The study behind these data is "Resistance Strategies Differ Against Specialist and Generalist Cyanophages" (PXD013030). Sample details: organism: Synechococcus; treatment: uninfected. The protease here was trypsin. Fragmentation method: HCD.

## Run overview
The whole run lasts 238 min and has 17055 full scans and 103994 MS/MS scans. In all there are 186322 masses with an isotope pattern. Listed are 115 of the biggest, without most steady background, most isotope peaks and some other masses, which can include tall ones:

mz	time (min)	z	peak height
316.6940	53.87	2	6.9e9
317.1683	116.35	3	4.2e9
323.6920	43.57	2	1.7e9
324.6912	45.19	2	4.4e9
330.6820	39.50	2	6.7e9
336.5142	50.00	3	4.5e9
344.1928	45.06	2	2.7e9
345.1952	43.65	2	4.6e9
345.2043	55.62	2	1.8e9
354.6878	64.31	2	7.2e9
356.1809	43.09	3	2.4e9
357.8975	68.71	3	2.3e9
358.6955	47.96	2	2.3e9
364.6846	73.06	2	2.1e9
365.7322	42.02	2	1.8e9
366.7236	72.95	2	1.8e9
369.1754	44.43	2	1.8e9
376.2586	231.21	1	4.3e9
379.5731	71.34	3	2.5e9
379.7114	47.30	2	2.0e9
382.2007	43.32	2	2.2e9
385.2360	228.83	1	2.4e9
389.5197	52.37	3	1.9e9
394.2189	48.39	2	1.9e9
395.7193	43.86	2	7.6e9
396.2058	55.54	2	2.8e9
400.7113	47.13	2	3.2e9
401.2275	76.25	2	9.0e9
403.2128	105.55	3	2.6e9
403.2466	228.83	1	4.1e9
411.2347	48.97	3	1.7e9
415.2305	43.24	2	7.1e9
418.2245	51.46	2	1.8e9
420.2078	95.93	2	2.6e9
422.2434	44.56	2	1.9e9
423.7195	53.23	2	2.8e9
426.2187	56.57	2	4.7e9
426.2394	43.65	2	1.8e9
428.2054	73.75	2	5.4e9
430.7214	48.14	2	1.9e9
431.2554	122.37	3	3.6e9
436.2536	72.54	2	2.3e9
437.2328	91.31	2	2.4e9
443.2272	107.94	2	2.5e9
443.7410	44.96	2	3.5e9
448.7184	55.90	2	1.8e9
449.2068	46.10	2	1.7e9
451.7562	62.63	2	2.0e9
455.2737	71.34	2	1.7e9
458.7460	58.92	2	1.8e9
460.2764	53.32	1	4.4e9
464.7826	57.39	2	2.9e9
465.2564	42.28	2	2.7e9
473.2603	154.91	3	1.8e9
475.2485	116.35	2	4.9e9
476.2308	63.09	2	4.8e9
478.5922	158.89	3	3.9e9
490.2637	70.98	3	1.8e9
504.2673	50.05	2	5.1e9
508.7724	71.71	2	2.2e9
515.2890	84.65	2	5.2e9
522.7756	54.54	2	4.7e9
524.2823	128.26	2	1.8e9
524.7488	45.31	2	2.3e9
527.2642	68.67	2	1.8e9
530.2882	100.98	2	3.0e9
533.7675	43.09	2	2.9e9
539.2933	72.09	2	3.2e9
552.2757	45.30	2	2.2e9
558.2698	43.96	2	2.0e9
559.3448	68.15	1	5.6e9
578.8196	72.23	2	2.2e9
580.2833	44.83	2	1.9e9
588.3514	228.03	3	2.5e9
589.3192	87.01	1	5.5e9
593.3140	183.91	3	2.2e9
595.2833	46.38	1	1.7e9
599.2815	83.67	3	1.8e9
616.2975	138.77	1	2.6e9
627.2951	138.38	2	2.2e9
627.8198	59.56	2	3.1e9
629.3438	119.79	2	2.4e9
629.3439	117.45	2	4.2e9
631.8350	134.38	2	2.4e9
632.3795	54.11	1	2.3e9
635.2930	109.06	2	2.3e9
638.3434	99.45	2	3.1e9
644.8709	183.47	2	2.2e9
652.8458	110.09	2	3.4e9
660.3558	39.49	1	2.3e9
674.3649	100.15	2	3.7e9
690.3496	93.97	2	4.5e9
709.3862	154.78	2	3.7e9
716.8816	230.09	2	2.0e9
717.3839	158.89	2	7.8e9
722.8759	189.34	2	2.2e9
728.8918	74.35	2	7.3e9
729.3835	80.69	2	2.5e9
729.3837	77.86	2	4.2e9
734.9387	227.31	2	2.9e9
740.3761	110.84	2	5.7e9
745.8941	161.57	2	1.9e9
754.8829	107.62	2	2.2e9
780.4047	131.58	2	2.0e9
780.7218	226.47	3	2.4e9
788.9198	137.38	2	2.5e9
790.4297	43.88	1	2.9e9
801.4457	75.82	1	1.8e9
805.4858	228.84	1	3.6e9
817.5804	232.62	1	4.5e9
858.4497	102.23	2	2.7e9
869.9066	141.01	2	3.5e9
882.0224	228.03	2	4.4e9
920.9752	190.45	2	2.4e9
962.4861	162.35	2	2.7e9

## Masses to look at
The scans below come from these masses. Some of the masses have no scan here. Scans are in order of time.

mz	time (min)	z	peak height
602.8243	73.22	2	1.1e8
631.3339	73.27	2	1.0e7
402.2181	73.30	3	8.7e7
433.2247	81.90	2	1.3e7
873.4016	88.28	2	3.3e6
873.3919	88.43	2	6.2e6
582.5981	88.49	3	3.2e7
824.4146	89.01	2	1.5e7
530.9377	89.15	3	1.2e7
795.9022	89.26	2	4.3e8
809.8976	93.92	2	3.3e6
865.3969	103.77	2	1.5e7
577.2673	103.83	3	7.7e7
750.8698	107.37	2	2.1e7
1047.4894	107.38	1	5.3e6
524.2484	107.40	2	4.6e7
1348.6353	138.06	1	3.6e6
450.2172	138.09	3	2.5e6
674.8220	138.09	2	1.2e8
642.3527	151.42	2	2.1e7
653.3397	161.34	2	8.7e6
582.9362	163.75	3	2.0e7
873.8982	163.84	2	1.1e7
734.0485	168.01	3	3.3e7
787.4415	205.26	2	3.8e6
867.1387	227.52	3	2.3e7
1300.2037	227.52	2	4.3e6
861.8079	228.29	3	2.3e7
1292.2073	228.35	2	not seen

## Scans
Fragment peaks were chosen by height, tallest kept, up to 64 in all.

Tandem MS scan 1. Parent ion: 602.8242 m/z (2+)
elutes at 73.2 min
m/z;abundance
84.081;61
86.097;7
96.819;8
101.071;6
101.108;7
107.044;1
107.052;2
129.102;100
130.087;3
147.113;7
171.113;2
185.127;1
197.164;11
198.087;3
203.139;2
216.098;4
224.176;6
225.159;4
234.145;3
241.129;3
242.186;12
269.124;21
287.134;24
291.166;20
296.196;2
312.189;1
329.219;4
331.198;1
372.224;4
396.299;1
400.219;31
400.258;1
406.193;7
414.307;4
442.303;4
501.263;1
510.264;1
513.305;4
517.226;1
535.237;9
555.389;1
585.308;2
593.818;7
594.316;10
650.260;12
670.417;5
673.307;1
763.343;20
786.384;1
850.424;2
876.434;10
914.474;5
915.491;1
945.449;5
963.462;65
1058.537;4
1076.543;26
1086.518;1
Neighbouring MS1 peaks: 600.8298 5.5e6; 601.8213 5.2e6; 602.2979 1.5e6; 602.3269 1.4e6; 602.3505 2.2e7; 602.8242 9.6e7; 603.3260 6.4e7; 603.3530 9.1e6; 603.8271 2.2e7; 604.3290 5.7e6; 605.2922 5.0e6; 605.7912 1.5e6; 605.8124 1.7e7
Interpreted peaks: y1 at 147.113 | y2 at 234.145 | y3 at 291.166 | y4 at 406.193 | y5 at 535.237 | y6 at 650.260 | y7 at 763.343 | y8 at 876.434 | y9 at 963.462 | y10 at 1076.543 | b2 at 242.186 | b3 at 329.219 | b4 at 442.303 | b5 at 555.389 | b6 at 670.417 | b8 at 914.474 | b10 at 1058.537 | y1-H2O at 129.102 | y1-NH3 at 130.087 | y5-H2O at 517.226 | y9-H2O at 945.449 | b2-H2O at 224.176 | b2-NH3 at 225.159 | b3-NH3 at 312.189 | a1 at 101.108 | a4 at 414.307 | prec-H2O++ at 593.818 | prec-NH3++ at 594.316 | imm K-NH3 at 84.081 | imm L/I at 86.097
Assignment: KLSIIDEDGSK
Match confidence: 99%
Alternatives: none

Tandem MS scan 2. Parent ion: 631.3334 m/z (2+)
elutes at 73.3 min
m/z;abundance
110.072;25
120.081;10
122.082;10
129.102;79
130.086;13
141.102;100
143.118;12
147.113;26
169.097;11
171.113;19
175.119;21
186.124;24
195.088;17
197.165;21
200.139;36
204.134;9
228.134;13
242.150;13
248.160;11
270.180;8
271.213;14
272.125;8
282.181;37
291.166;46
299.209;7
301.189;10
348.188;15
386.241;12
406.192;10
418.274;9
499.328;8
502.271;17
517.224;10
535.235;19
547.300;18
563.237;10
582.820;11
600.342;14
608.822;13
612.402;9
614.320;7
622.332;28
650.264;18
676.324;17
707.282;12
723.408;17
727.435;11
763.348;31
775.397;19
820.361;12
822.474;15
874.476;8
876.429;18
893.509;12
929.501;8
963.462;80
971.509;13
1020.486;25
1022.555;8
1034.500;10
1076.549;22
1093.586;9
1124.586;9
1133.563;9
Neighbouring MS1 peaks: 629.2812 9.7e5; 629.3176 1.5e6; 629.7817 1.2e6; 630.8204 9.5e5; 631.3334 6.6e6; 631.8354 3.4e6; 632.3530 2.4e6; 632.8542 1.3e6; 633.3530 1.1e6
Compared with scan 1, the neutral mass is about 57.02 Da heavier. Recurring here: scan 1's y3, y4, y5, y6, y7, y8, y9 and y10. Moved by the same mass: that scan's b2 to 299.209, b3 to 386.241, b4 to 499.328, b5 to 612.402, b6 to 727.435.
Interpreted peaks: y1 at 147.113 | y3 at 291.166 | y4 at 406.192 | y5 at 535.235 | y6 at 650.264 | y7 at 763.348 | y8 at 876.429 | y9 at 963.462 | y10 at 1076.549 | b1 at 186.124 | b2 at 299.209 | b3 at 386.241 | b4 at 499.328 | b5 at 612.402 | b6 at 727.435 | b8 at 971.509 | y1-H2O at 129.102 | y1-NH3 at 130.086 | y5-H2O at 517.224 | b2-NH3 at 282.181 | a2 at 271.213 | prec-H2O++ at 622.332
Assignment: (cam)-KLSIIDEDGSK
Match confidence: 65%
Alternatives: K(cam)LSIIDEDGSK, probability 25%
The peaks do not settle the modification site.

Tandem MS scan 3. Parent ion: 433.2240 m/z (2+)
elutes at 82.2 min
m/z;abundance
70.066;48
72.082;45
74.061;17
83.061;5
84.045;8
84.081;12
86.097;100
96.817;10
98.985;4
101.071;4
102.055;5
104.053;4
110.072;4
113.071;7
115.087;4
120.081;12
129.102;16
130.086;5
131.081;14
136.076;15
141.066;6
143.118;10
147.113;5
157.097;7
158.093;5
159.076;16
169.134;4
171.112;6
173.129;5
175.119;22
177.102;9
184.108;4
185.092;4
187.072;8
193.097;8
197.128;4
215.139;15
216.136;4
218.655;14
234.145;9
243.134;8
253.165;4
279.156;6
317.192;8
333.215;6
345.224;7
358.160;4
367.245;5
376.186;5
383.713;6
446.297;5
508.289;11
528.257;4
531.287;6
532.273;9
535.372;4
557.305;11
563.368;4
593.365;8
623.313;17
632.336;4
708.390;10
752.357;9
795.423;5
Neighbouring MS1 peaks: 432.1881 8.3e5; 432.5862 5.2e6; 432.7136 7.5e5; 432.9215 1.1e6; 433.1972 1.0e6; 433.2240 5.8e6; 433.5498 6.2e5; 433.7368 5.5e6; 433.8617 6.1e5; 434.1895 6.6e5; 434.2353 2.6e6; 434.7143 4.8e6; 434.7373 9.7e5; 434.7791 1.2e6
Interpreted peaks: y1 at 175.119 | y3 at 345.224 | y4 at 508.289 | y5 at 623.313 | y6 at 752.357 | b2 at 243.134 | b3 at 358.160 | y1-NH3 at 158.093 | a2 at 215.139 | imm E-H2O at 84.045 | imm L/I at 86.097 | imm E at 102.055 | imm Y at 136.076
Assignment: IEDYGLR
Match confidence: 99%
Alternatives: none
Looks chimeric with: ASDFLVSK, 2+, precursor 433.73. Ions: y1 at 147.113 | b2 at 159.076 | y2 at 234.145 | y3 at 333.215 | y4 at 446.297 | y5 at 593.365 | y6 at 708.390 | y7 at 795.423

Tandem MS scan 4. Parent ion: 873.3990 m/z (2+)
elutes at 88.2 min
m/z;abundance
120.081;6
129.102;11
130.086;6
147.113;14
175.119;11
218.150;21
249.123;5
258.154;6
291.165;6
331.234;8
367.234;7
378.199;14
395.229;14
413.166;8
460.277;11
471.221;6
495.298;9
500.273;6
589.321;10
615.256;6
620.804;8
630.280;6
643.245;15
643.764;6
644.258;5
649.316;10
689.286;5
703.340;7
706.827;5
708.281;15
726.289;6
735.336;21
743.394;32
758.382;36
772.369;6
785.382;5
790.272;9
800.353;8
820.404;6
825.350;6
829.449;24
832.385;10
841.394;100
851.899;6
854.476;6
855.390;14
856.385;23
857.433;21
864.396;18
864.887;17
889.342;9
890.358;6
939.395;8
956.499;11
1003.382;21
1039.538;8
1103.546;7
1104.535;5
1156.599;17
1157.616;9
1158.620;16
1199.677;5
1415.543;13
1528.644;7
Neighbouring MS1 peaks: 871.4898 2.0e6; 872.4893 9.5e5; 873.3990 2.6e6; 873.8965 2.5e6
Interpreted peaks: y1 at 147.113 | y2 at 218.150 | y3 at 331.234 | y4 at 460.277 | y5 at 589.321 | y7 at 743.394 | y8 at 857.433 | y9 at 956.499 | y10 at 1103.546 | y11++ at 620.804 | y12++ at 649.316 | y13++ at 706.827 | y14++ at 735.336 | b6 at 643.245 | b7 at 790.272 | b8 at 889.342 | b9 at 1003.382 | b12++ at 643.764 | b13 at 1415.543 | b13++ at 708.281 | b14 at 1528.644 | b15++ at 800.353 | y1-H2O at 129.102 | y1-NH3 at 130.086 | y10-CH4SO at 1039.538 | y14-CH4SO++ at 703.340 | b7-CH4SO at 726.289 | b8-CH4SO at 825.350 | b9-CH4SO at 939.395 | a2 at 249.123 | a6 at 615.256 | prec-CH4SO++ at 841.394 | prec-H2O++ at 864.396 | prec-NH3++ at 864.887 | PGEE internal at 413.166 | imm F at 120.081
Assignment: FEGDGHM(ox)VNPGEEIAK
Match confidence: 90%
Alternatives: none

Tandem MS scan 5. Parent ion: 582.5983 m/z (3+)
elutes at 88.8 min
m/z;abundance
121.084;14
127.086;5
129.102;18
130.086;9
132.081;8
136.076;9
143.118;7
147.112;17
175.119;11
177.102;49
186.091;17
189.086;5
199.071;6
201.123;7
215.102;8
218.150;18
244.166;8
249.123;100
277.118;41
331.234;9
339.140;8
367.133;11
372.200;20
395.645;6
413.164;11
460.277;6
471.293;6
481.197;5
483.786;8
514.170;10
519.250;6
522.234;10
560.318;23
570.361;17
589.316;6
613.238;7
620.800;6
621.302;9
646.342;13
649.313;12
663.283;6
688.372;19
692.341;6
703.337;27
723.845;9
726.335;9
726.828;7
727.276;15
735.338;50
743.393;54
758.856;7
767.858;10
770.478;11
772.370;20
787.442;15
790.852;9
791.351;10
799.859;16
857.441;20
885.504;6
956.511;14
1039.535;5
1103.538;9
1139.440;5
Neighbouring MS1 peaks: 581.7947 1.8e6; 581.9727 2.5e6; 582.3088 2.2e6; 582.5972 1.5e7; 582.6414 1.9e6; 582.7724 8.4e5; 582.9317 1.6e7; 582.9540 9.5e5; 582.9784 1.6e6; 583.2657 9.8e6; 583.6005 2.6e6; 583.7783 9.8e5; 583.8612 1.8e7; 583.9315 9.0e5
The same neutral mass as scan 4, in a different charge state. Shared peaks include scan 4's y5, y7, y8, y9, y10, y11++, y12++ and y14++.
Interpreted peaks: y1 at 147.112 | y2 at 218.150 | y3 at 331.234 | y4 at 460.277 | y5 at 589.316 | y6 at 646.342 | y7 at 743.393 | y7++ at 372.200 | y8 at 857.441 | y9 at 956.511 | y10 at 1103.538 | y11++ at 620.800 | y12++ at 649.313 | y14++ at 735.338 | y15++ at 799.859 | b2 at 277.118 | b7++ at 395.645 | y1-H2O at 129.102 | y1-NH3 at 130.086 | y2-NH3 at 201.123 | y10-CH4SO at 1039.535 | y14-CH4SO++ at 703.337 | y14-H2O++ at 726.335 | y14-NH3++ at 726.828 | y15-CH4SO++ at 767.858 | y15-H2O++ at 790.852 | a2 at 249.123 | GDGH internal at 367.133 | PGEE internal at 413.164 | y11++ 13C at 621.302 | y15-H2O++ 13C at 791.351
Assignment: FEGDGHM(ox)VNPGEEIAK
Match confidence: 99%
Alternatives: none

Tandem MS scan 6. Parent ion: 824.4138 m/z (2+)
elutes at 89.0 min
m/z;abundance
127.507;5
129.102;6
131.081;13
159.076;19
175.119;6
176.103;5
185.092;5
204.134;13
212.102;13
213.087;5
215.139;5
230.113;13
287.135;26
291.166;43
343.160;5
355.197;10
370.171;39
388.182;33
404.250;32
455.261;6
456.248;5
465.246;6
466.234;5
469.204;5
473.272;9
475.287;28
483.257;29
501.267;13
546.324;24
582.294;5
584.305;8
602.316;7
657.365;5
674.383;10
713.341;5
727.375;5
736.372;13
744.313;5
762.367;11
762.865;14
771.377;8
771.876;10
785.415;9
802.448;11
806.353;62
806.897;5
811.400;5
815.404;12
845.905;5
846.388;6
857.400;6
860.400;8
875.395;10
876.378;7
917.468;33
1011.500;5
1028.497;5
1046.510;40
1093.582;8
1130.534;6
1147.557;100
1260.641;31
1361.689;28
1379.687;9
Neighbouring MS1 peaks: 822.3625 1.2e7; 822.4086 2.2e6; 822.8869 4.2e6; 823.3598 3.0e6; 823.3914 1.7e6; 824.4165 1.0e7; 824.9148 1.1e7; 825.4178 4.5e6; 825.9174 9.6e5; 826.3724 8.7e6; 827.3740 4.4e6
Interpreted peaks: none
Assignment: unidentified

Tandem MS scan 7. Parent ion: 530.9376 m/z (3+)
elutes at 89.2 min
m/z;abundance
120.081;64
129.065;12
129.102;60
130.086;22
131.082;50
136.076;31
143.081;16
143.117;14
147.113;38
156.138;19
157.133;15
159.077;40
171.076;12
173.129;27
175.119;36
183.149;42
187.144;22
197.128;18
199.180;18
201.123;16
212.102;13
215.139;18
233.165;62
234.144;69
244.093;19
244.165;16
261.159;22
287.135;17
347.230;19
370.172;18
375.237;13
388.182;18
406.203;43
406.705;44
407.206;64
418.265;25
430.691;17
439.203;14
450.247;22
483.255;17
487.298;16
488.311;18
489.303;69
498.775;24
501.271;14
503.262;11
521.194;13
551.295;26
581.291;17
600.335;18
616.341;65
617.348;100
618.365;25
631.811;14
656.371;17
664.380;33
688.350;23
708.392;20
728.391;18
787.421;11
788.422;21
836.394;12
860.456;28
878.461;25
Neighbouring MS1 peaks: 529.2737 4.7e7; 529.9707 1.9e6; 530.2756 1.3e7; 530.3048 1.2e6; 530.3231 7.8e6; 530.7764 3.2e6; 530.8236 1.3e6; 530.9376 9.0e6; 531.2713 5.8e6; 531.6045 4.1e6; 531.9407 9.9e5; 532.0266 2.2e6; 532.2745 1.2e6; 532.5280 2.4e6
Interpreted peaks: y1 at 147.113 | y2 at 234.144 | y3 at 347.230 | y4 at 418.265 | y5 at 489.303 | b2 at 159.077 | b3 at 287.135 | b4 at 388.182 | b5 at 501.271 | y1-H2O at 129.102 | y1-NH3 at 130.086 | y4-NH3++ at 201.123 | y6-NH3 at 600.335 | y7-NH3 at 728.391 | b4-H2O at 370.172 | b5-H2O at 483.255 | a2 at 131.082
Assignment: SAQTLTEDQQAALSK
Match confidence: 99%
Alternatives: none

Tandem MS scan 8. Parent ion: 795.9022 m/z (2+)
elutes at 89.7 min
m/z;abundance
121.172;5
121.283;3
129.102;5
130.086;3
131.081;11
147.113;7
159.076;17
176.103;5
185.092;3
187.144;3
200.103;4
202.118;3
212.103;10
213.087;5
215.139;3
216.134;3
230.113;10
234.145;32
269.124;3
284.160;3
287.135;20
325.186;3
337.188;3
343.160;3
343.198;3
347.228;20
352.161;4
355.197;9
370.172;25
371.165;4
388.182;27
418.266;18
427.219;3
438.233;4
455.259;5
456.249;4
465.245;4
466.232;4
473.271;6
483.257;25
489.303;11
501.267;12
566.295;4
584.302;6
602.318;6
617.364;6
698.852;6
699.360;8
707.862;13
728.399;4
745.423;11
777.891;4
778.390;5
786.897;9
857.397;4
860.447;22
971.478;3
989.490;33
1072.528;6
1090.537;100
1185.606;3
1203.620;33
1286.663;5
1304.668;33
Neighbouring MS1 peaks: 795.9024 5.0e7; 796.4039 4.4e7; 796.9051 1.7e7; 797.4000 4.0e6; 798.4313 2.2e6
The same neutral mass as scan 7, in a different charge state. The peaks in common include scan 7's b3, b4, b5, y1, y2, y3, y4 and y5.
Interpreted peaks: y1 at 147.113 | y2 at 234.145 | y3 at 347.228 | y4 at 418.266 | y5 at 489.303 | y6 at 617.364 | y7 at 745.423 | y8 at 860.447 | y9 at 989.490 | y10 at 1090.537 | y11 at 1203.620 | y12 at 1304.668 | b2 at 159.076 | b3 at 287.135 | b4 at 388.182 | b5 at 501.267 | b6 at 602.318 | y1-H2O at 129.102 | y1-NH3 at 130.086 | y2-H2O at 216.134 | y7-NH3 at 728.399 | y9-H2O at 971.478 | y10-H2O at 1072.528 | y11-H2O at 1185.606 | y12-H2O at 1286.663 | y13-H2O++ at 707.862 | b3-H2O at 269.124 | b4-H2O at 370.172 | b5-H2O at 483.257 | b6-H2O at 584.302 | a2 at 131.081 | a5 at 473.271 | prec-H2O++ at 786.897 | TL-CO internal at 187.144 | AQ internal at 200.103 | QT-CO internal at 202.118 | QT-H2O internal at 212.103 | TL internal at 215.139 | QT internal at 230.113 | QTL-H2O internal at 325.186 | QTL internal at 343.198
Assignment: SAQTLTEDQQAALSK
Match confidence: 99%
Alternatives: none

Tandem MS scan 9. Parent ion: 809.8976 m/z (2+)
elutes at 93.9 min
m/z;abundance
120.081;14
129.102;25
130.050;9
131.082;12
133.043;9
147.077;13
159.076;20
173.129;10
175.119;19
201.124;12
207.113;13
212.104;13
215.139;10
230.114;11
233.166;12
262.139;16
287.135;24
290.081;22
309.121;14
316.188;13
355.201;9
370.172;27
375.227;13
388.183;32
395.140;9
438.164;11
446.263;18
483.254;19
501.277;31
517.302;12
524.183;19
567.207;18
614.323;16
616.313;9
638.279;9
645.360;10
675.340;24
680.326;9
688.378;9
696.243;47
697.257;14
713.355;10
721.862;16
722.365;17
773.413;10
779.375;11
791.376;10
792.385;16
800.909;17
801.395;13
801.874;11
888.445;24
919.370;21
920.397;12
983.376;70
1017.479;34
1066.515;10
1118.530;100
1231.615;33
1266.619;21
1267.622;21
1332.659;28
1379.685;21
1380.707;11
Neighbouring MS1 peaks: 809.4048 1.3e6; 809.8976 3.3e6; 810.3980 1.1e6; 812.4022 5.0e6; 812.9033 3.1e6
Against scan 7, the neutral mass is about 27.99 Da heavier. Shared peaks include that scan's b2, b3, b4 and b5. Moved by the same mass: that scan's y2 to 262.139, y3 to 375.227, y4 to 446.263, y5 to 517.302.
Interpreted peaks: y2 at 262.139 | y3 at 375.227 | y4 at 446.263 | y5 at 517.302 | y6 at 645.360 | y7 at 773.413 | y8 at 888.445 | y9 at 1017.479 | y10 at 1118.530 | y11 at 1231.615 | y11++ at 616.313 | y12 at 1332.659 | b2 at 159.076 | b3 at 287.135 | b4 at 388.183 | b5 at 501.277 | y1-H2O at 129.102 | y13-H2O++ at 721.862 | y13-NH3++ at 722.365 | b4-H2O at 370.172 | b5-H2O at 483.254 | b7-H2O at 713.355 | a2 at 131.082 | prec-H2O++ at 800.909 | prec-NH3++ at 801.395 | QT-H2O internal at 212.104 | TL internal at 215.139 | QT internal at 230.114 | TLT internal at 316.188
Assignment: SAQTLTEDQQAALS(fo)K
Match confidence: 90%
Alternatives: none

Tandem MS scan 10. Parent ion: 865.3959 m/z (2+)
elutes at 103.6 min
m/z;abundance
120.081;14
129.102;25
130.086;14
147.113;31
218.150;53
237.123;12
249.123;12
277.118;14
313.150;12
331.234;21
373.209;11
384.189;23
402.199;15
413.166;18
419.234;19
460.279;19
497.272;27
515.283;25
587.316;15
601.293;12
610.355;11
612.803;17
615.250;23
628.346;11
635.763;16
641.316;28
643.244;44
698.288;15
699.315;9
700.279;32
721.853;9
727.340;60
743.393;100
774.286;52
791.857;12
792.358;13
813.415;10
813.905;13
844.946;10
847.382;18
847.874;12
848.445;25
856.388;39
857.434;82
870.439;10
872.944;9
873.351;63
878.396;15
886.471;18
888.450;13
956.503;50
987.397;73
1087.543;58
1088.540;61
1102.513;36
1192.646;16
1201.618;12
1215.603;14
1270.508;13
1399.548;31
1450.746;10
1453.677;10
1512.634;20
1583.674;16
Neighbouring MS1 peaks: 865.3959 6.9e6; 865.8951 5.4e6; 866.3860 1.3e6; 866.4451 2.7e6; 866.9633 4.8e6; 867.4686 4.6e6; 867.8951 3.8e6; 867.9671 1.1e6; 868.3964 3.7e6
Relative to scan 5, this peptide measures about 16.00 Da lighter. Recurring here: scan 5's b2, y1, y2, y3, y4, y7, y8 and y9. Shifted by that mass, divided by the ion's charge: scan 5's y10 to 1087.543, y11++ to 612.803, y12++ to 641.316, y14++ to 727.340, y15++ to 791.857.
Interpreted peaks: y1 at 147.113 | y2 at 218.150 | y3 at 331.234 | y4 at 460.279 | y7 at 743.393 | y8 at 857.434 | y9 at 956.503 | y10 at 1087.543 | y11++ at 612.803 | y12++ at 641.316 | y14 at 1453.677 | y14++ at 727.340 | y15++ at 791.857 | b2 at 277.118 | b6 at 643.244 | b7 at 774.286 | b8 at 873.351 | b9 at 987.397 | b12 at 1270.508 | b12++ at 635.763 | b13 at 1399.548 | b13++ at 700.279 | b14 at 1512.634 | b15 at 1583.674 | y1-H2O at 129.102 | y1-NH3 at 130.086 | a2 at 249.123 | a6 at 615.250 | prec-H2O++ at 856.388 | PGEE internal at 413.166 | imm F at 120.081 | y15++ 13C at 792.358 | y10 13C at 1088.540
Assignment: FEGDGHMVNPGEEIAK
Match confidence: 99%
Alternatives: none

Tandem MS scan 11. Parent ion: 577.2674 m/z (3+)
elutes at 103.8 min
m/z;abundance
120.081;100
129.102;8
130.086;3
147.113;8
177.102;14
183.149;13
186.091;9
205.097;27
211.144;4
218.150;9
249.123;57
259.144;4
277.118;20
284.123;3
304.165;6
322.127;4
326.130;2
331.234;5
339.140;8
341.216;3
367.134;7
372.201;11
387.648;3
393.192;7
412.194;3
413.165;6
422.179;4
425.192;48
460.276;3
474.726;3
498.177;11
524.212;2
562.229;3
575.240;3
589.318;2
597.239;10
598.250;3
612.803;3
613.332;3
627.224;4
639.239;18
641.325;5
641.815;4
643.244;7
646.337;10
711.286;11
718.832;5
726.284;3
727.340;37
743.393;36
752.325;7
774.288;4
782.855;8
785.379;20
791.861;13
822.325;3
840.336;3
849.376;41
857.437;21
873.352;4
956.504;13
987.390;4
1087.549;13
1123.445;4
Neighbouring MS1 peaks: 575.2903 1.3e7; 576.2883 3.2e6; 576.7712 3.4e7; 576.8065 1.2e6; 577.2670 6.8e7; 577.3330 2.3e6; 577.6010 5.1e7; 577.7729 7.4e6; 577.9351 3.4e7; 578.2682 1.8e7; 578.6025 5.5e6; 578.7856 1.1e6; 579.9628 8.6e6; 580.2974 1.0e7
Same neutral mass as scan 10, in a different charge state and at about the same time. Shared peaks include that scan's y4, y7, y8, y9, y10, y11++, y14++ and y15++.
Interpreted peaks: y1 at 147.113 | y2 at 218.150 | y3 at 331.234 | y4 at 460.276 | y5 at 589.318 | y6 at 646.337 | y7 at 743.393 | y7++ at 372.201 | y8 at 857.437 | y9 at 956.504 | y10 at 1087.549 | y11++ at 612.803 | y14++ at 727.340 | y15++ at 791.861 | b2 at 277.118 | b6 at 643.244 | b6++ at 322.127 | b7 at 774.288 | b7++ at 387.648 | b8 at 873.352 | b9 at 987.390 | y1-H2O at 129.102 | y1-NH3 at 130.086 | y14-NH3++ at 718.832 | y15-H2O++ at 782.855 | b11-H2O++ at 562.229 | a2 at 249.123 | PGE internal at 284.123 | GHM internal at 326.130 | GDGH internal at 367.134 | PGEE internal at 413.165 | imm F at 120.081
Assignment: FEGDGHMVNPGEEIAK
Match confidence: 99%
Alternatives: none
Looks chimeric with: GFVPIDDSM(ox)R, 2+, precursor 576.77. Ions: b2 at 205.097 | b3 at 304.165 | y4 at 524.212 | y5 at 639.239 | y6 at 752.325 | y7 at 849.376

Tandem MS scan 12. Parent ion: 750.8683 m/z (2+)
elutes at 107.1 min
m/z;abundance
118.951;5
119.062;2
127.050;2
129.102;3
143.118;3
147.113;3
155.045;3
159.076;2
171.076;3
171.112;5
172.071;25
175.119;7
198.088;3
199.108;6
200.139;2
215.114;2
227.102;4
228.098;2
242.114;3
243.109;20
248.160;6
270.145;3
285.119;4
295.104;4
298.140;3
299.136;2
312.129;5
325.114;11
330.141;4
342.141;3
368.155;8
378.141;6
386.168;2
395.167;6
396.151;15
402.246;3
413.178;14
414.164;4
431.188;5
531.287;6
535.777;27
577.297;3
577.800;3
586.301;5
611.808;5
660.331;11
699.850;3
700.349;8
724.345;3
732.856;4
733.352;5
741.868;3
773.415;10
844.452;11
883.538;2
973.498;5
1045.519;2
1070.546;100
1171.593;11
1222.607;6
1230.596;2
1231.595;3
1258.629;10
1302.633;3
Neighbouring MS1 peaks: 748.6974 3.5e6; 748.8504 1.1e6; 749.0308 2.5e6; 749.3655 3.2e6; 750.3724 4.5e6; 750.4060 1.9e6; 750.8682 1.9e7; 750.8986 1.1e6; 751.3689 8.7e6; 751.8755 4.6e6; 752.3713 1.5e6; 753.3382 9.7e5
Interpreted peaks: y1 at 175.119 | y3 at 402.246 | y4 at 531.287 | y5 at 660.331 | y6 at 773.415 | y7 at 844.452 | y8 at 973.498 | y9 at 1070.546 | y9++ at 535.777 | y10 at 1171.593 | y10++ at 586.301 | y11 at 1258.629 | b2 at 172.071 | b3 at 243.109 | b4 at 330.141 | b5 at 431.188 | y10-H2O++ at 577.297 | b2-NH3 at 155.045 | b4-H2O at 312.129 | b5-H2O at 413.178 | b5-NH3 at 414.164 | a3 at 215.114 | prec-H2O++ at 741.868 | AS internal at 159.076 | TP-CO internal at 171.112 | TP internal at 199.108 | PE internal at 227.102 | PEA internal at 298.140 | y10-H2O++ 13C at 577.800
Assignment: GNASTPEALEEQVR
Match confidence: 99%
Alternatives: none

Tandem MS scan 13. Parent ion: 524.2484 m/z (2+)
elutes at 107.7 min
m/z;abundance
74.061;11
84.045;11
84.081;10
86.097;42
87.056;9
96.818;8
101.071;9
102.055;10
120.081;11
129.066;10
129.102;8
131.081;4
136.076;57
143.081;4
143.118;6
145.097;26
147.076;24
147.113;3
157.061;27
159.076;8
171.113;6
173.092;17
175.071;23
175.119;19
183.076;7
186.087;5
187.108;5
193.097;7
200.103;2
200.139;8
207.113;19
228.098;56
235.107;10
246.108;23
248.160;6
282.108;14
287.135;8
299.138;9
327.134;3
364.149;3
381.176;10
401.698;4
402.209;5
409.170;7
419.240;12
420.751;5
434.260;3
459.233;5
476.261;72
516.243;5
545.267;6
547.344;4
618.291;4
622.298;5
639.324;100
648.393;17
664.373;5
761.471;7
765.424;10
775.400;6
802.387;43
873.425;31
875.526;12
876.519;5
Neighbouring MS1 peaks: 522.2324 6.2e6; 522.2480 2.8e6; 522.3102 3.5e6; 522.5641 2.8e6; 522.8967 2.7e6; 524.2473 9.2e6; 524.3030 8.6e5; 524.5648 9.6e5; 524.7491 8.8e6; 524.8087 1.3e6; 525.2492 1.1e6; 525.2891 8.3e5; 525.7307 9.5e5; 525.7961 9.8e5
Interpreted peaks: y1 at 175.119 | y3 at 419.240 | y4 at 476.261 | y5 at 639.324 | y6 at 802.387 | y6++ at 401.698 | y7 at 873.425 | b2 at 175.071 | b3 at 246.108 | b4 at 409.170 | y3-NH3 at 402.209 | y4-NH3 at 459.233 | y5-NH3 at 622.298 | b2-H2O at 157.061 | b3-H2O at 228.098 | a2 at 147.076 | a4 at 381.176 | SA-CO internal at 131.081 | SA internal at 159.076 | AY-CO internal at 207.113 | AY internal at 235.107 | YY-CO internal at 299.138 | YY internal at 327.134 | imm F at 120.081 | imm Y at 136.076
Assignment: SSAYYGPFR
Match confidence: 99%
Alternatives: none

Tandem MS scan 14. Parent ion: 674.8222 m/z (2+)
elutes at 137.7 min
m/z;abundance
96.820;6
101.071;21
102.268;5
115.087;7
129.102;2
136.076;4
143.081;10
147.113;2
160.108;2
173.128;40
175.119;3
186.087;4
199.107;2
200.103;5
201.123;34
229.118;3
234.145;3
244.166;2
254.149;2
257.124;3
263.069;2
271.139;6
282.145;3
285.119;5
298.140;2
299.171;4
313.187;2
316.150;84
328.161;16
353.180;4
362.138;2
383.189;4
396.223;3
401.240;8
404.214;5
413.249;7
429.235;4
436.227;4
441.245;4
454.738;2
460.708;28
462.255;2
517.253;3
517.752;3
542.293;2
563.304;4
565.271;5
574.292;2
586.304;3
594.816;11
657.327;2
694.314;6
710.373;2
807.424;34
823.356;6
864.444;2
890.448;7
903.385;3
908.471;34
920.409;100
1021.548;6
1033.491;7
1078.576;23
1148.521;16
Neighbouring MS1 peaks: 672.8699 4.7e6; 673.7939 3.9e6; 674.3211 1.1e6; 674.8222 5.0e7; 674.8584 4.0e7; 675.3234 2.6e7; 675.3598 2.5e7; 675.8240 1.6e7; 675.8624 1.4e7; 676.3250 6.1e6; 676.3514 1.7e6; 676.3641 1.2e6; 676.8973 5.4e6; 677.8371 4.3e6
Interpreted peaks: y1 at 175.119 | y3 at 436.227 | y4 at 565.271 | y5 at 694.314 | y6 at 823.356 | y7 at 920.409 | y7++ at 460.708 | y8 at 1033.491 | y8++ at 517.253 | y9 at 1148.521 | b2 at 201.123 | b3 at 316.150 | b4 at 429.235 | y7-NH3 at 903.385 | b3-H2O at 298.140 | a2 at 173.128 | a4 at 401.240 | LD internal at 229.118 | y8++ 13C at 517.752
Assignment: SLDLPEEENFR
Match confidence: 99%
Alternatives: none
Looks chimeric with: AAQGITPFTDLSK, 2+, precursor 674.86. Ions: b2 at 143.081 | y1 at 147.113 | y2 at 234.145 | b3 at 271.139 | b4 at 328.161 | b5 at 441.245 | y4 at 462.255 | b6 at 542.293 | y5 at 563.304 | y6 at 710.373 | y7 at 807.424 | y8 at 908.471 | y9 at 1021.548 | y10 at 1078.576

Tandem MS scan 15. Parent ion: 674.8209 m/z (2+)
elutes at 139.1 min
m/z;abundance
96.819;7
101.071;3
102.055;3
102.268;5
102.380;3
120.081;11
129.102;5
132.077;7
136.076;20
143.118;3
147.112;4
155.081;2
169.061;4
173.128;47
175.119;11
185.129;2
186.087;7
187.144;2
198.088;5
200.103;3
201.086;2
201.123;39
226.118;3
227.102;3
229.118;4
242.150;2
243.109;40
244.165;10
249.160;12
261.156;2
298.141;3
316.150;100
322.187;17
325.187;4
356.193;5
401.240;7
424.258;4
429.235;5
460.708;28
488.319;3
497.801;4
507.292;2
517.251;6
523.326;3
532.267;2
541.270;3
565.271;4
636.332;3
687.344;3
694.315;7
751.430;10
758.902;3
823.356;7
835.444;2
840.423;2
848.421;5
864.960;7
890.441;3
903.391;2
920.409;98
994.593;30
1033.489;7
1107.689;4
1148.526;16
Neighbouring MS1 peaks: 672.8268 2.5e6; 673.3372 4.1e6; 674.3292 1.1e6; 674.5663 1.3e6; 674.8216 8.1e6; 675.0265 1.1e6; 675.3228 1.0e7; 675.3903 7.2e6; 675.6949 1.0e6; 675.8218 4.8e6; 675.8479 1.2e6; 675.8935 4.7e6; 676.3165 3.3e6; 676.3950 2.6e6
The same precursor as scan 14. Recurring here: scan 14's y4, y5, y6, y7, y7++, y8, y8++ and y9.
Interpreted peaks: y1 at 175.119 | y2 at 322.187 | y4 at 565.271 | y5 at 694.315 | y6 at 823.356 | y7 at 920.409 | y7++ at 460.708 | y8 at 1033.489 | y8++ at 517.251 | y9 at 1148.526 | b2 at 201.123 | b3 at 316.150 | b4 at 429.235 | y7-NH3 at 903.391 | b3-H2O at 298.141 | a2 at 173.128 | a4 at 401.240 | PE internal at 227.102 | LD internal at 229.118 | imm E at 102.055 | imm F at 120.081
Assignment: SLDLPEEENFR
Match confidence: 99%
Alternatives: none

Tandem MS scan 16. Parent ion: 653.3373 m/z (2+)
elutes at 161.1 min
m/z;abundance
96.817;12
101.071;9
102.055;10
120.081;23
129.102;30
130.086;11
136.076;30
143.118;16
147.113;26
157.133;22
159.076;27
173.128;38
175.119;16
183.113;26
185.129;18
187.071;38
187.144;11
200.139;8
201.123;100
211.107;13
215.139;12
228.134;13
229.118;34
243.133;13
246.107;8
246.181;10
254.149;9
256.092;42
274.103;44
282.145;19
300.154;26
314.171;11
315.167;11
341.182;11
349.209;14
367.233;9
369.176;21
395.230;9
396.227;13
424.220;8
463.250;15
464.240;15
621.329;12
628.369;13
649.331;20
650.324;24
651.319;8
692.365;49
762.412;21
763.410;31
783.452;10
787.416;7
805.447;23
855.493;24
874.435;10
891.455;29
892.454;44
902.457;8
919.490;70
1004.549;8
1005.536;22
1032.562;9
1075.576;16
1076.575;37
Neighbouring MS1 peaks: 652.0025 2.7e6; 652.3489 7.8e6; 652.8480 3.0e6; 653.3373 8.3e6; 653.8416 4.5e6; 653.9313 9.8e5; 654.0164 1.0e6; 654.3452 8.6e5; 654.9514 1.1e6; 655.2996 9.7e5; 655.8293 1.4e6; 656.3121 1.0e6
Interpreted peaks: y1 at 147.113 | y2 at 246.181 | y5 at 621.329 | y6 at 692.365 | y7 at 805.447 | y8 at 919.490 | b2 at 187.071 | b3 at 274.103 | y1-H2O at 129.102 | y1-NH3 at 130.086 | y6-CH4SO at 628.369 | y8-CH4SO at 855.493 | y8-NH3 at 902.457 | b3-H2O at 256.092 | b4-H2O at 369.176 | a2 at 159.076 | a3 at 246.107 | SIN internal at 315.167
Assignment: DASINLAM(ox)DLVK
Match confidence: 99%
Alternatives: none
Looks chimeric with: EVALELWNTTK, 2+, precursor 652.35. Ions: b2 at 229.118 | b3 at 300.154 | y3 at 349.209 | y4 at 463.250 | y5 at 649.331 | y6 at 762.412 | y7 at 891.455 | y9 at 1075.576

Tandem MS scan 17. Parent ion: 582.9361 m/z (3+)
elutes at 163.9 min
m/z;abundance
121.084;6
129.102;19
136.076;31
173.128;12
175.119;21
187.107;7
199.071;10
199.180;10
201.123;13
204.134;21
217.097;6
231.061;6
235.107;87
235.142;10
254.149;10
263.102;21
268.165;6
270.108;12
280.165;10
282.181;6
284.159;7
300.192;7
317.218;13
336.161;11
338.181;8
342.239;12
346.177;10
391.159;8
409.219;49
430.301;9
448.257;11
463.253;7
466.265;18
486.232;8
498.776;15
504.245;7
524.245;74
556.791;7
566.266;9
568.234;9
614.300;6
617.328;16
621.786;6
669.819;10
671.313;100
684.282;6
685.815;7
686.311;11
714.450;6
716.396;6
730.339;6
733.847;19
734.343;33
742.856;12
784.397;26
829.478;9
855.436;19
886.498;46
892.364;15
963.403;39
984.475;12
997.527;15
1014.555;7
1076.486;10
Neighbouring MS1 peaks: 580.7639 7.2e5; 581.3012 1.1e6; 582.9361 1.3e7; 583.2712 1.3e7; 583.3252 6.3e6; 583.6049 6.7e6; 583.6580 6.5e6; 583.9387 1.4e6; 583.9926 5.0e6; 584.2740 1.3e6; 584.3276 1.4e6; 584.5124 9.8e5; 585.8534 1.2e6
Interpreted peaks: y1 at 175.119 | y2 at 338.181 | y3 at 409.219 | y4 at 524.245 | y5 at 671.313 | y5++ at 336.161 | y6 at 784.397 | y7 at 855.436 | y8 at 984.475 | y9++ at 556.791 | y10++ at 614.300 | y12++ at 742.856 | b2 at 263.102 | b3 at 391.159 | b7 at 892.364 | b8 at 963.403 | b9 at 1076.486 | y11-H2O++ at 669.819 | y12-H2O++ at 733.847 | y12-NH3++ at 734.343 | a2 at 235.107 | imm Y at 136.076
Assignment: DFQEDKEALFDAYR
Match confidence: 99%
Alternatives: none

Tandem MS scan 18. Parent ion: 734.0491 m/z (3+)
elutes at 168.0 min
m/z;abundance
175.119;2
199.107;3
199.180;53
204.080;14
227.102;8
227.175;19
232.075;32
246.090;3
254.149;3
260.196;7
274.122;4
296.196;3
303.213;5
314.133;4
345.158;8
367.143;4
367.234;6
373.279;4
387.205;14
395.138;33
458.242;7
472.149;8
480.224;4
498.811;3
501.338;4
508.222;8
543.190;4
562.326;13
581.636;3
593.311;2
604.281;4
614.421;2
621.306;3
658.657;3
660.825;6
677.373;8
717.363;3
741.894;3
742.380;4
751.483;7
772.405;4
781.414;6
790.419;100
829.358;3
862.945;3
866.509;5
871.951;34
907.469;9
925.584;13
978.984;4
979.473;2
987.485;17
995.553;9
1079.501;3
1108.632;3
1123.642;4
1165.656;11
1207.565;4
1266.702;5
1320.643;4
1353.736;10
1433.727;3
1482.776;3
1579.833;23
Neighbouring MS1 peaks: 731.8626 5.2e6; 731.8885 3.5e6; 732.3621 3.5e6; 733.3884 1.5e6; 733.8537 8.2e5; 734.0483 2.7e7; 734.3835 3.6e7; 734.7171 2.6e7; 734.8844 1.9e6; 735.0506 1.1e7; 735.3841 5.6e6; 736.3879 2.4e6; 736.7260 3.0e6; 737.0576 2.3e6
Interpreted peaks: y2 at 260.196 | y3 at 373.279 | y4 at 501.338 | y5 at 614.421 | y6 at 751.483 | y7 at 866.509 | y8 at 995.553 | y9 at 1108.632 | y10 at 1165.656 | y11 at 1266.702 | y12 at 1353.736 | y12++ at 677.373 | y13 at 1482.776 | y13++ at 741.894 | y14 at 1579.833 | y14++ at 790.419 | y15++ at 871.951 | y16++ at 907.469 | y17++ at 987.485 | y17+++ at 658.657 | b2 at 227.175 | b3 at 387.205 | b4 at 458.242 | b5 at 621.306 | y14-H2O++ at 781.414 | y15-H2O++ at 862.945 | a2 at 199.180 | a5 at 593.311 | PE-CO internal at 199.107 | C(cam)A-CO internal at 204.080 | PE internal at 227.102 | C(cam)A internal at 232.075 | IC(cam) internal at 274.122 | PES internal at 314.133 | IC(cam)A internal at 345.158 | C(cam)AY internal at 395.138 | IC(cam)AY internal at 508.222
Assignment: IIC(cam)AYPESTGLEDHLQIIK
Match confidence: 99%
Alternatives: none

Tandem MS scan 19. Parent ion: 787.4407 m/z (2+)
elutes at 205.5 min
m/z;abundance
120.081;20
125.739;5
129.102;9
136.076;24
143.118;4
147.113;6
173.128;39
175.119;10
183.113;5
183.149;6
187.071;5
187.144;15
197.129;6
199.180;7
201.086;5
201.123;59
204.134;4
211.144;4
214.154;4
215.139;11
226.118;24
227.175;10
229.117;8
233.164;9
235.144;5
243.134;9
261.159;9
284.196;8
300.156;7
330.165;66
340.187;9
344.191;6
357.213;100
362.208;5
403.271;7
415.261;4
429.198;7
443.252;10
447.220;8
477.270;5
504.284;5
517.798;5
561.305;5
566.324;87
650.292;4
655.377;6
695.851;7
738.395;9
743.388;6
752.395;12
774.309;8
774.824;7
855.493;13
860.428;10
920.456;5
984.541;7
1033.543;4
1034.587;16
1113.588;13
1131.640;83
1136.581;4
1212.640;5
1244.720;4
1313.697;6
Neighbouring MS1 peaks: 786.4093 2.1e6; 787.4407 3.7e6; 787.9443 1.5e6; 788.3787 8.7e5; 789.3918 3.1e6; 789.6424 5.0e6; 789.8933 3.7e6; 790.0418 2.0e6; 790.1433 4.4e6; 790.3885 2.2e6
Interpreted peaks: y1 at 147.113 | y5 at 477.270 | y10 at 1034.587 | y10++ at 517.798 | y11 at 1131.640 | y11++ at 566.324 | y12 at 1244.720 | b2 at 201.123 | b3 at 330.165 | b4 at 443.252 | y1-H2O at 129.102 | b2-H2O at 183.113 | a2 at 173.128 | LP-CO internal at 183.149 | TL-CO internal at 187.144 | TL-H2O internal at 197.129 | LP internal at 211.144 | TL internal at 215.139 | LE internal at 243.134 | ELP internal at 340.187 | PPFTLV internal at 655.377 | imm F at 120.081
Assignment: SLELPPFTLVGATTK
Match confidence: 90%
Alternatives: none
Looks chimeric with: FLTVEEPLEEVLR, 2+, precursor 787.43. Ions: y1 at 175.119 | b2 at 261.159 | b3 at 362.208 | y7 at 855.493 | y8 at 984.541 | y10 at 1212.640 | y11 at 1313.697

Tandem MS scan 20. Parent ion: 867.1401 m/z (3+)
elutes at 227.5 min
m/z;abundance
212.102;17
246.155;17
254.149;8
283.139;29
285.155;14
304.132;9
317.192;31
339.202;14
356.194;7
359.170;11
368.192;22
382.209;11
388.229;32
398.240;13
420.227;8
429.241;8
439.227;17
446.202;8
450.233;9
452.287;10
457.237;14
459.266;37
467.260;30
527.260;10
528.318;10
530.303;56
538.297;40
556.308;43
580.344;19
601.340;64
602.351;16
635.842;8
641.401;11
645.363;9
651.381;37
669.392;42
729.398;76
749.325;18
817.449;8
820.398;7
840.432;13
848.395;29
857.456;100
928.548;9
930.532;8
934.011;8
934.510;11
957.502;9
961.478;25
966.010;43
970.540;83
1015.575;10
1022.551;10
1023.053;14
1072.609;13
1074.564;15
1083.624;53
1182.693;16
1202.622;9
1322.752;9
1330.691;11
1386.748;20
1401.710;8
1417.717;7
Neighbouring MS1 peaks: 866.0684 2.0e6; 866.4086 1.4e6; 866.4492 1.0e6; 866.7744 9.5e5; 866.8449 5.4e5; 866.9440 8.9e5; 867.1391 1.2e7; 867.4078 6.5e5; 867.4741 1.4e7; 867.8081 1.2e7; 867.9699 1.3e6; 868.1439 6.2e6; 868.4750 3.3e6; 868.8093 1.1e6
Interpreted peaks: y2 at 246.155 | y3 at 317.192 | y4 at 388.229 | y5 at 459.266 | y6 at 530.303 | y7 at 601.340 | y8 at 729.398 | y9 at 857.456 | y10 at 970.540 | y11 at 1083.624 | y12 at 1182.693 | y14 at 1386.748 | y19++ at 966.010 | y20++ at 1022.551 | b6 at 457.237 | b7 at 556.308 | b8 at 669.392 | b15 at 1417.717 | y9-NH3 at 840.432 | y14-CH4SO at 1322.752 | y19-CH4SO++ at 934.011 | y19-NH3++ at 957.502 | b3-H2O at 254.149 | b5-H2O at 368.192 | b6-H2O at 439.227 | b7-H2O at 538.297 | b8-H2O at 651.381 | a8 at 641.401 | PN internal at 212.102 | GGAV internal at 285.155 | VGM(ox) internal at 304.132 | PNF internal at 359.170 | PNFS internal at 446.202 | y19-CH4SO++ 13C at 934.510 | y20++ 13C at 1023.053
Assignment: ASIGGAVIPNFSVGM(ox)VLLQQAAAAAAR
Match confidence: 99%
Alternatives: none

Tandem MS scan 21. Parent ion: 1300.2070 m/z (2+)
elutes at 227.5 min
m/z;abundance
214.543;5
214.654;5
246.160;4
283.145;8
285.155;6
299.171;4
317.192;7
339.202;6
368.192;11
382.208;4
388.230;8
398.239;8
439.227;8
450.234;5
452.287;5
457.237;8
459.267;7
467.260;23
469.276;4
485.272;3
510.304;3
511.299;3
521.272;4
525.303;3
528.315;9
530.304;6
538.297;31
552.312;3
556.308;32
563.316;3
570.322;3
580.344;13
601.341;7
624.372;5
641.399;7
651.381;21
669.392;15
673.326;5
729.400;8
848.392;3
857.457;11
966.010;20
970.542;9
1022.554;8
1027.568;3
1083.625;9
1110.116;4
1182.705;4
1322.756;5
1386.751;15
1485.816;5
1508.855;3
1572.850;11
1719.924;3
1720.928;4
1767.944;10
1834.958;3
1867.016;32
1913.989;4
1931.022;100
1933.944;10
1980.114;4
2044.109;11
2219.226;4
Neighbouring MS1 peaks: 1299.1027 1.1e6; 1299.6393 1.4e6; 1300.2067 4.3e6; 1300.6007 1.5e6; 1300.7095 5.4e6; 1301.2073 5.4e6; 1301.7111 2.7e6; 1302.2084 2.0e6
Same neutral mass as scan 20, at another charge and at about the same time. The peaks in common include scan 20's y7, y8, y9, y10, y11, y14, y19++ and y20++.
Interpreted peaks: y3 at 317.192 | y4 at 388.230 | y5 at 459.267 | y6 at 530.304 | y7 at 601.341 | y8 at 729.400 | y9 at 857.457 | y10 at 970.542 | y11 at 1083.625 | y14 at 1386.751 | y15 at 1485.816 | y16 at 1572.850 | y17 at 1719.924 | y19 at 1931.022 | y19++ at 966.010 | y20 at 2044.109 | y20++ at 1022.554 | b6 at 457.237 | b7 at 556.308 | b8 at 669.392 | y14-CH4SO at 1322.756 | y16-CH4SO at 1508.855 | y19-CH4SO at 1867.016 | y19-NH3 at 1913.989 | b5-H2O at 368.192 | b6-H2O at 439.227 | b7-H2O at 538.297 | b8-H2O at 651.381 | b24-CH4SO at 2219.226 | a7 at 528.315 | a8 at 641.399 | GGAV internal at 285.155 | IGGA internal at 299.171 | y17 13C at 1720.928
Assignment: ASIGGAVIPNFSVGM(ox)VLLQQAAAAAAR
Match confidence: 99%
Alternatives: none

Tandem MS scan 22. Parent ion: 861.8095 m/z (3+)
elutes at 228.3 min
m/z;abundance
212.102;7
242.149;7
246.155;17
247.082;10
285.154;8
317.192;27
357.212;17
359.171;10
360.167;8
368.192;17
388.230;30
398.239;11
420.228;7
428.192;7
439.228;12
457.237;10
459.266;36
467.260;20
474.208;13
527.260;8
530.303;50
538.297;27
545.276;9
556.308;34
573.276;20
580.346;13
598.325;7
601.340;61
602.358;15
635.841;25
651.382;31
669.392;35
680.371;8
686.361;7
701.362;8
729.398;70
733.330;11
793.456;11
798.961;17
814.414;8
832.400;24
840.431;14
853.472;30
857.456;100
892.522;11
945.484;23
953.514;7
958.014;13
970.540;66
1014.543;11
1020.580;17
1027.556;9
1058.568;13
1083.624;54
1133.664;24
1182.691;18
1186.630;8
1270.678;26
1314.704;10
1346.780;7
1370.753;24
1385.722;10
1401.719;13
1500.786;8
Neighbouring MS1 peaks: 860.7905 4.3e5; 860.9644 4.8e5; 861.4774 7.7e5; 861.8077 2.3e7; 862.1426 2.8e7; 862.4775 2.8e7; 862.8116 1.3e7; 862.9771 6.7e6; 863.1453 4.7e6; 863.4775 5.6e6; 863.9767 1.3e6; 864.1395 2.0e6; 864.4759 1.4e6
Against scan 20, this peptide measures about 15.99 Da lighter. The peaks in common include that scan's y5, y6, y7, y8, y9, y10, y11 and y12. Shifted by that mass, divided by the ion's charge: scan 20's b15 to 1401.719, y14 to 1370.753, y19++ to 958.014.
Interpreted peaks: y2 at 246.155 | y3 at 317.192 | y4 at 388.230 | y5 at 459.266 | y6 at 530.303 | y7 at 601.340 | y8 at 729.398 | y9 at 857.456 | y10 at 970.540 | y11 at 1083.624 | y12 at 1182.691 | y14 at 1370.753 | y19++ at 958.014 | b6 at 457.237 | b7 at 556.308 | b8 at 669.392 | b11 at 1027.556 | b14 at 1270.678 | b15 at 1401.719 | b16 at 1500.786 | y9-NH3 at 840.431 | y10-NH3 at 953.514 | b5-H2O at 368.192 | b6-H2O at 439.228 | b7-H2O at 538.297 | b8-H2O at 651.382 | PN internal at 212.102 | LQ internal at 242.149 | GGAV internal at 285.154 | PNF internal at 359.171
Assignment: ASIGGAVIPNFSVGMVLLQQAAAAAAR
Match confidence: 99%
Alternatives: none

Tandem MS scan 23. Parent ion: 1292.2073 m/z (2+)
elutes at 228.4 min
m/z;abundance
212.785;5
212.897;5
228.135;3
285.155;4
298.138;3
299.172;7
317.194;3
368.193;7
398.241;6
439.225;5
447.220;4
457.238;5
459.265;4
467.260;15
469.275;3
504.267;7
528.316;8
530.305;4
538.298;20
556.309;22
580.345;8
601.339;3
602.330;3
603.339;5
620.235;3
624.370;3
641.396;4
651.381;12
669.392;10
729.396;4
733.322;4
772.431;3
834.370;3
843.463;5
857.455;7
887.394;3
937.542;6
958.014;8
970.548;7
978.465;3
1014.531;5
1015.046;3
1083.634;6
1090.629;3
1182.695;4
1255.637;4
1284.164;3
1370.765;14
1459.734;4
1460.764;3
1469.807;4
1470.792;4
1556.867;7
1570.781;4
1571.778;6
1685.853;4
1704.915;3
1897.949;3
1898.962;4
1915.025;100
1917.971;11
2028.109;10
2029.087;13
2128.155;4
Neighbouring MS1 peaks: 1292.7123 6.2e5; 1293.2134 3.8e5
Same neutral mass as scan 22, at another charge and at about the same time. The peaks in common include scan 22's y7, y8, y9, y10, y11, y12, y14 and y19++.
Interpreted peaks: y3 at 317.194 | y5 at 459.265 | y6 at 530.305 | y7 at 601.339 | y8 at 729.396 | y9 at 857.455 | y10 at 970.548 | y11 at 1083.634 | y12 at 1182.695 | y14 at 1370.765 | y15 at 1469.807 | y16 at 1556.867 | y19 at 1915.025 | y19++ at 958.014 | y20 at 2028.109 | b6 at 457.238 | b7 at 556.309 | b8 at 669.392 | y17-H2O++ at 843.463 | b5-H2O at 368.193 | b6-H2O at 439.225 | b7-H2O at 538.298 | b8-H2O at 651.381 | a7 at 528.316 | a8 at 641.396 | IGG internal at 228.135 | GGAV internal at 285.155 | IGGA internal at 299.172
Assignment: ASIGGAVIPNFSVGMVLLQQAAAAAAR
Match confidence: 99%
Alternatives: none

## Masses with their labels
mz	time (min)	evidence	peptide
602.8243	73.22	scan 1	KLSIIDEDGSK
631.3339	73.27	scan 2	(cam)-KLSIIDEDGSK (site uncertain)
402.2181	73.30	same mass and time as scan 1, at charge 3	KLSIIDEDGSK
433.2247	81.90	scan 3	IEDYGLR
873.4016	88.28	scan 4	FEGDGHM(ox)VNPGEEIAK
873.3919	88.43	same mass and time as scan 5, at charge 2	FEGDGHM(ox)VNPGEEIAK
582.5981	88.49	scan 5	FEGDGHM(ox)VNPGEEIAK
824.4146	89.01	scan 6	unassigned
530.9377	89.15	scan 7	SAQTLTEDQQAALSK
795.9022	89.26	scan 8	SAQTLTEDQQAALSK
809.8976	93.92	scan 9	SAQTLTEDQQAALS(fo)K
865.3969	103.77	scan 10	FEGDGHMVNPGEEIAK
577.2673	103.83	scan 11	FEGDGHMVNPGEEIAK
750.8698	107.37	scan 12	GNASTPEALEEQVR
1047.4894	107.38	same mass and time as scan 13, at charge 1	SSAYYGPFR
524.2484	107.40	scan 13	SSAYYGPFR
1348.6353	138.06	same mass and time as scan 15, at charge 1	SLDLPEEENFR
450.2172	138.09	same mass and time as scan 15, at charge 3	SLDLPEEENFR
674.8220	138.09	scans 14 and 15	SLDLPEEENFR
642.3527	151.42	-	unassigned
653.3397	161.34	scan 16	DASINLAM(ox)DLVK
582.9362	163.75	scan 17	DFQEDKEALFDAYR
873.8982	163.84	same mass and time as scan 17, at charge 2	DFQEDKEALFDAYR
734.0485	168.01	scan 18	IIC(cam)AYPESTGLEDHLQIIK
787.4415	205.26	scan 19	SLELPPFTLVGATTK
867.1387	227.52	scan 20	ASIGGAVIPNFSVGM(ox)VLLQQAAAAAAR
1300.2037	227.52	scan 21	ASIGGAVIPNFSVGM(ox)VLLQQAAAAAAR
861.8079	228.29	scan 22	ASIGGAVIPNFSVGMVLLQQAAAAAAR
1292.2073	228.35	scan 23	ASIGGAVIPNFSVGMVLLQQAAAAAAR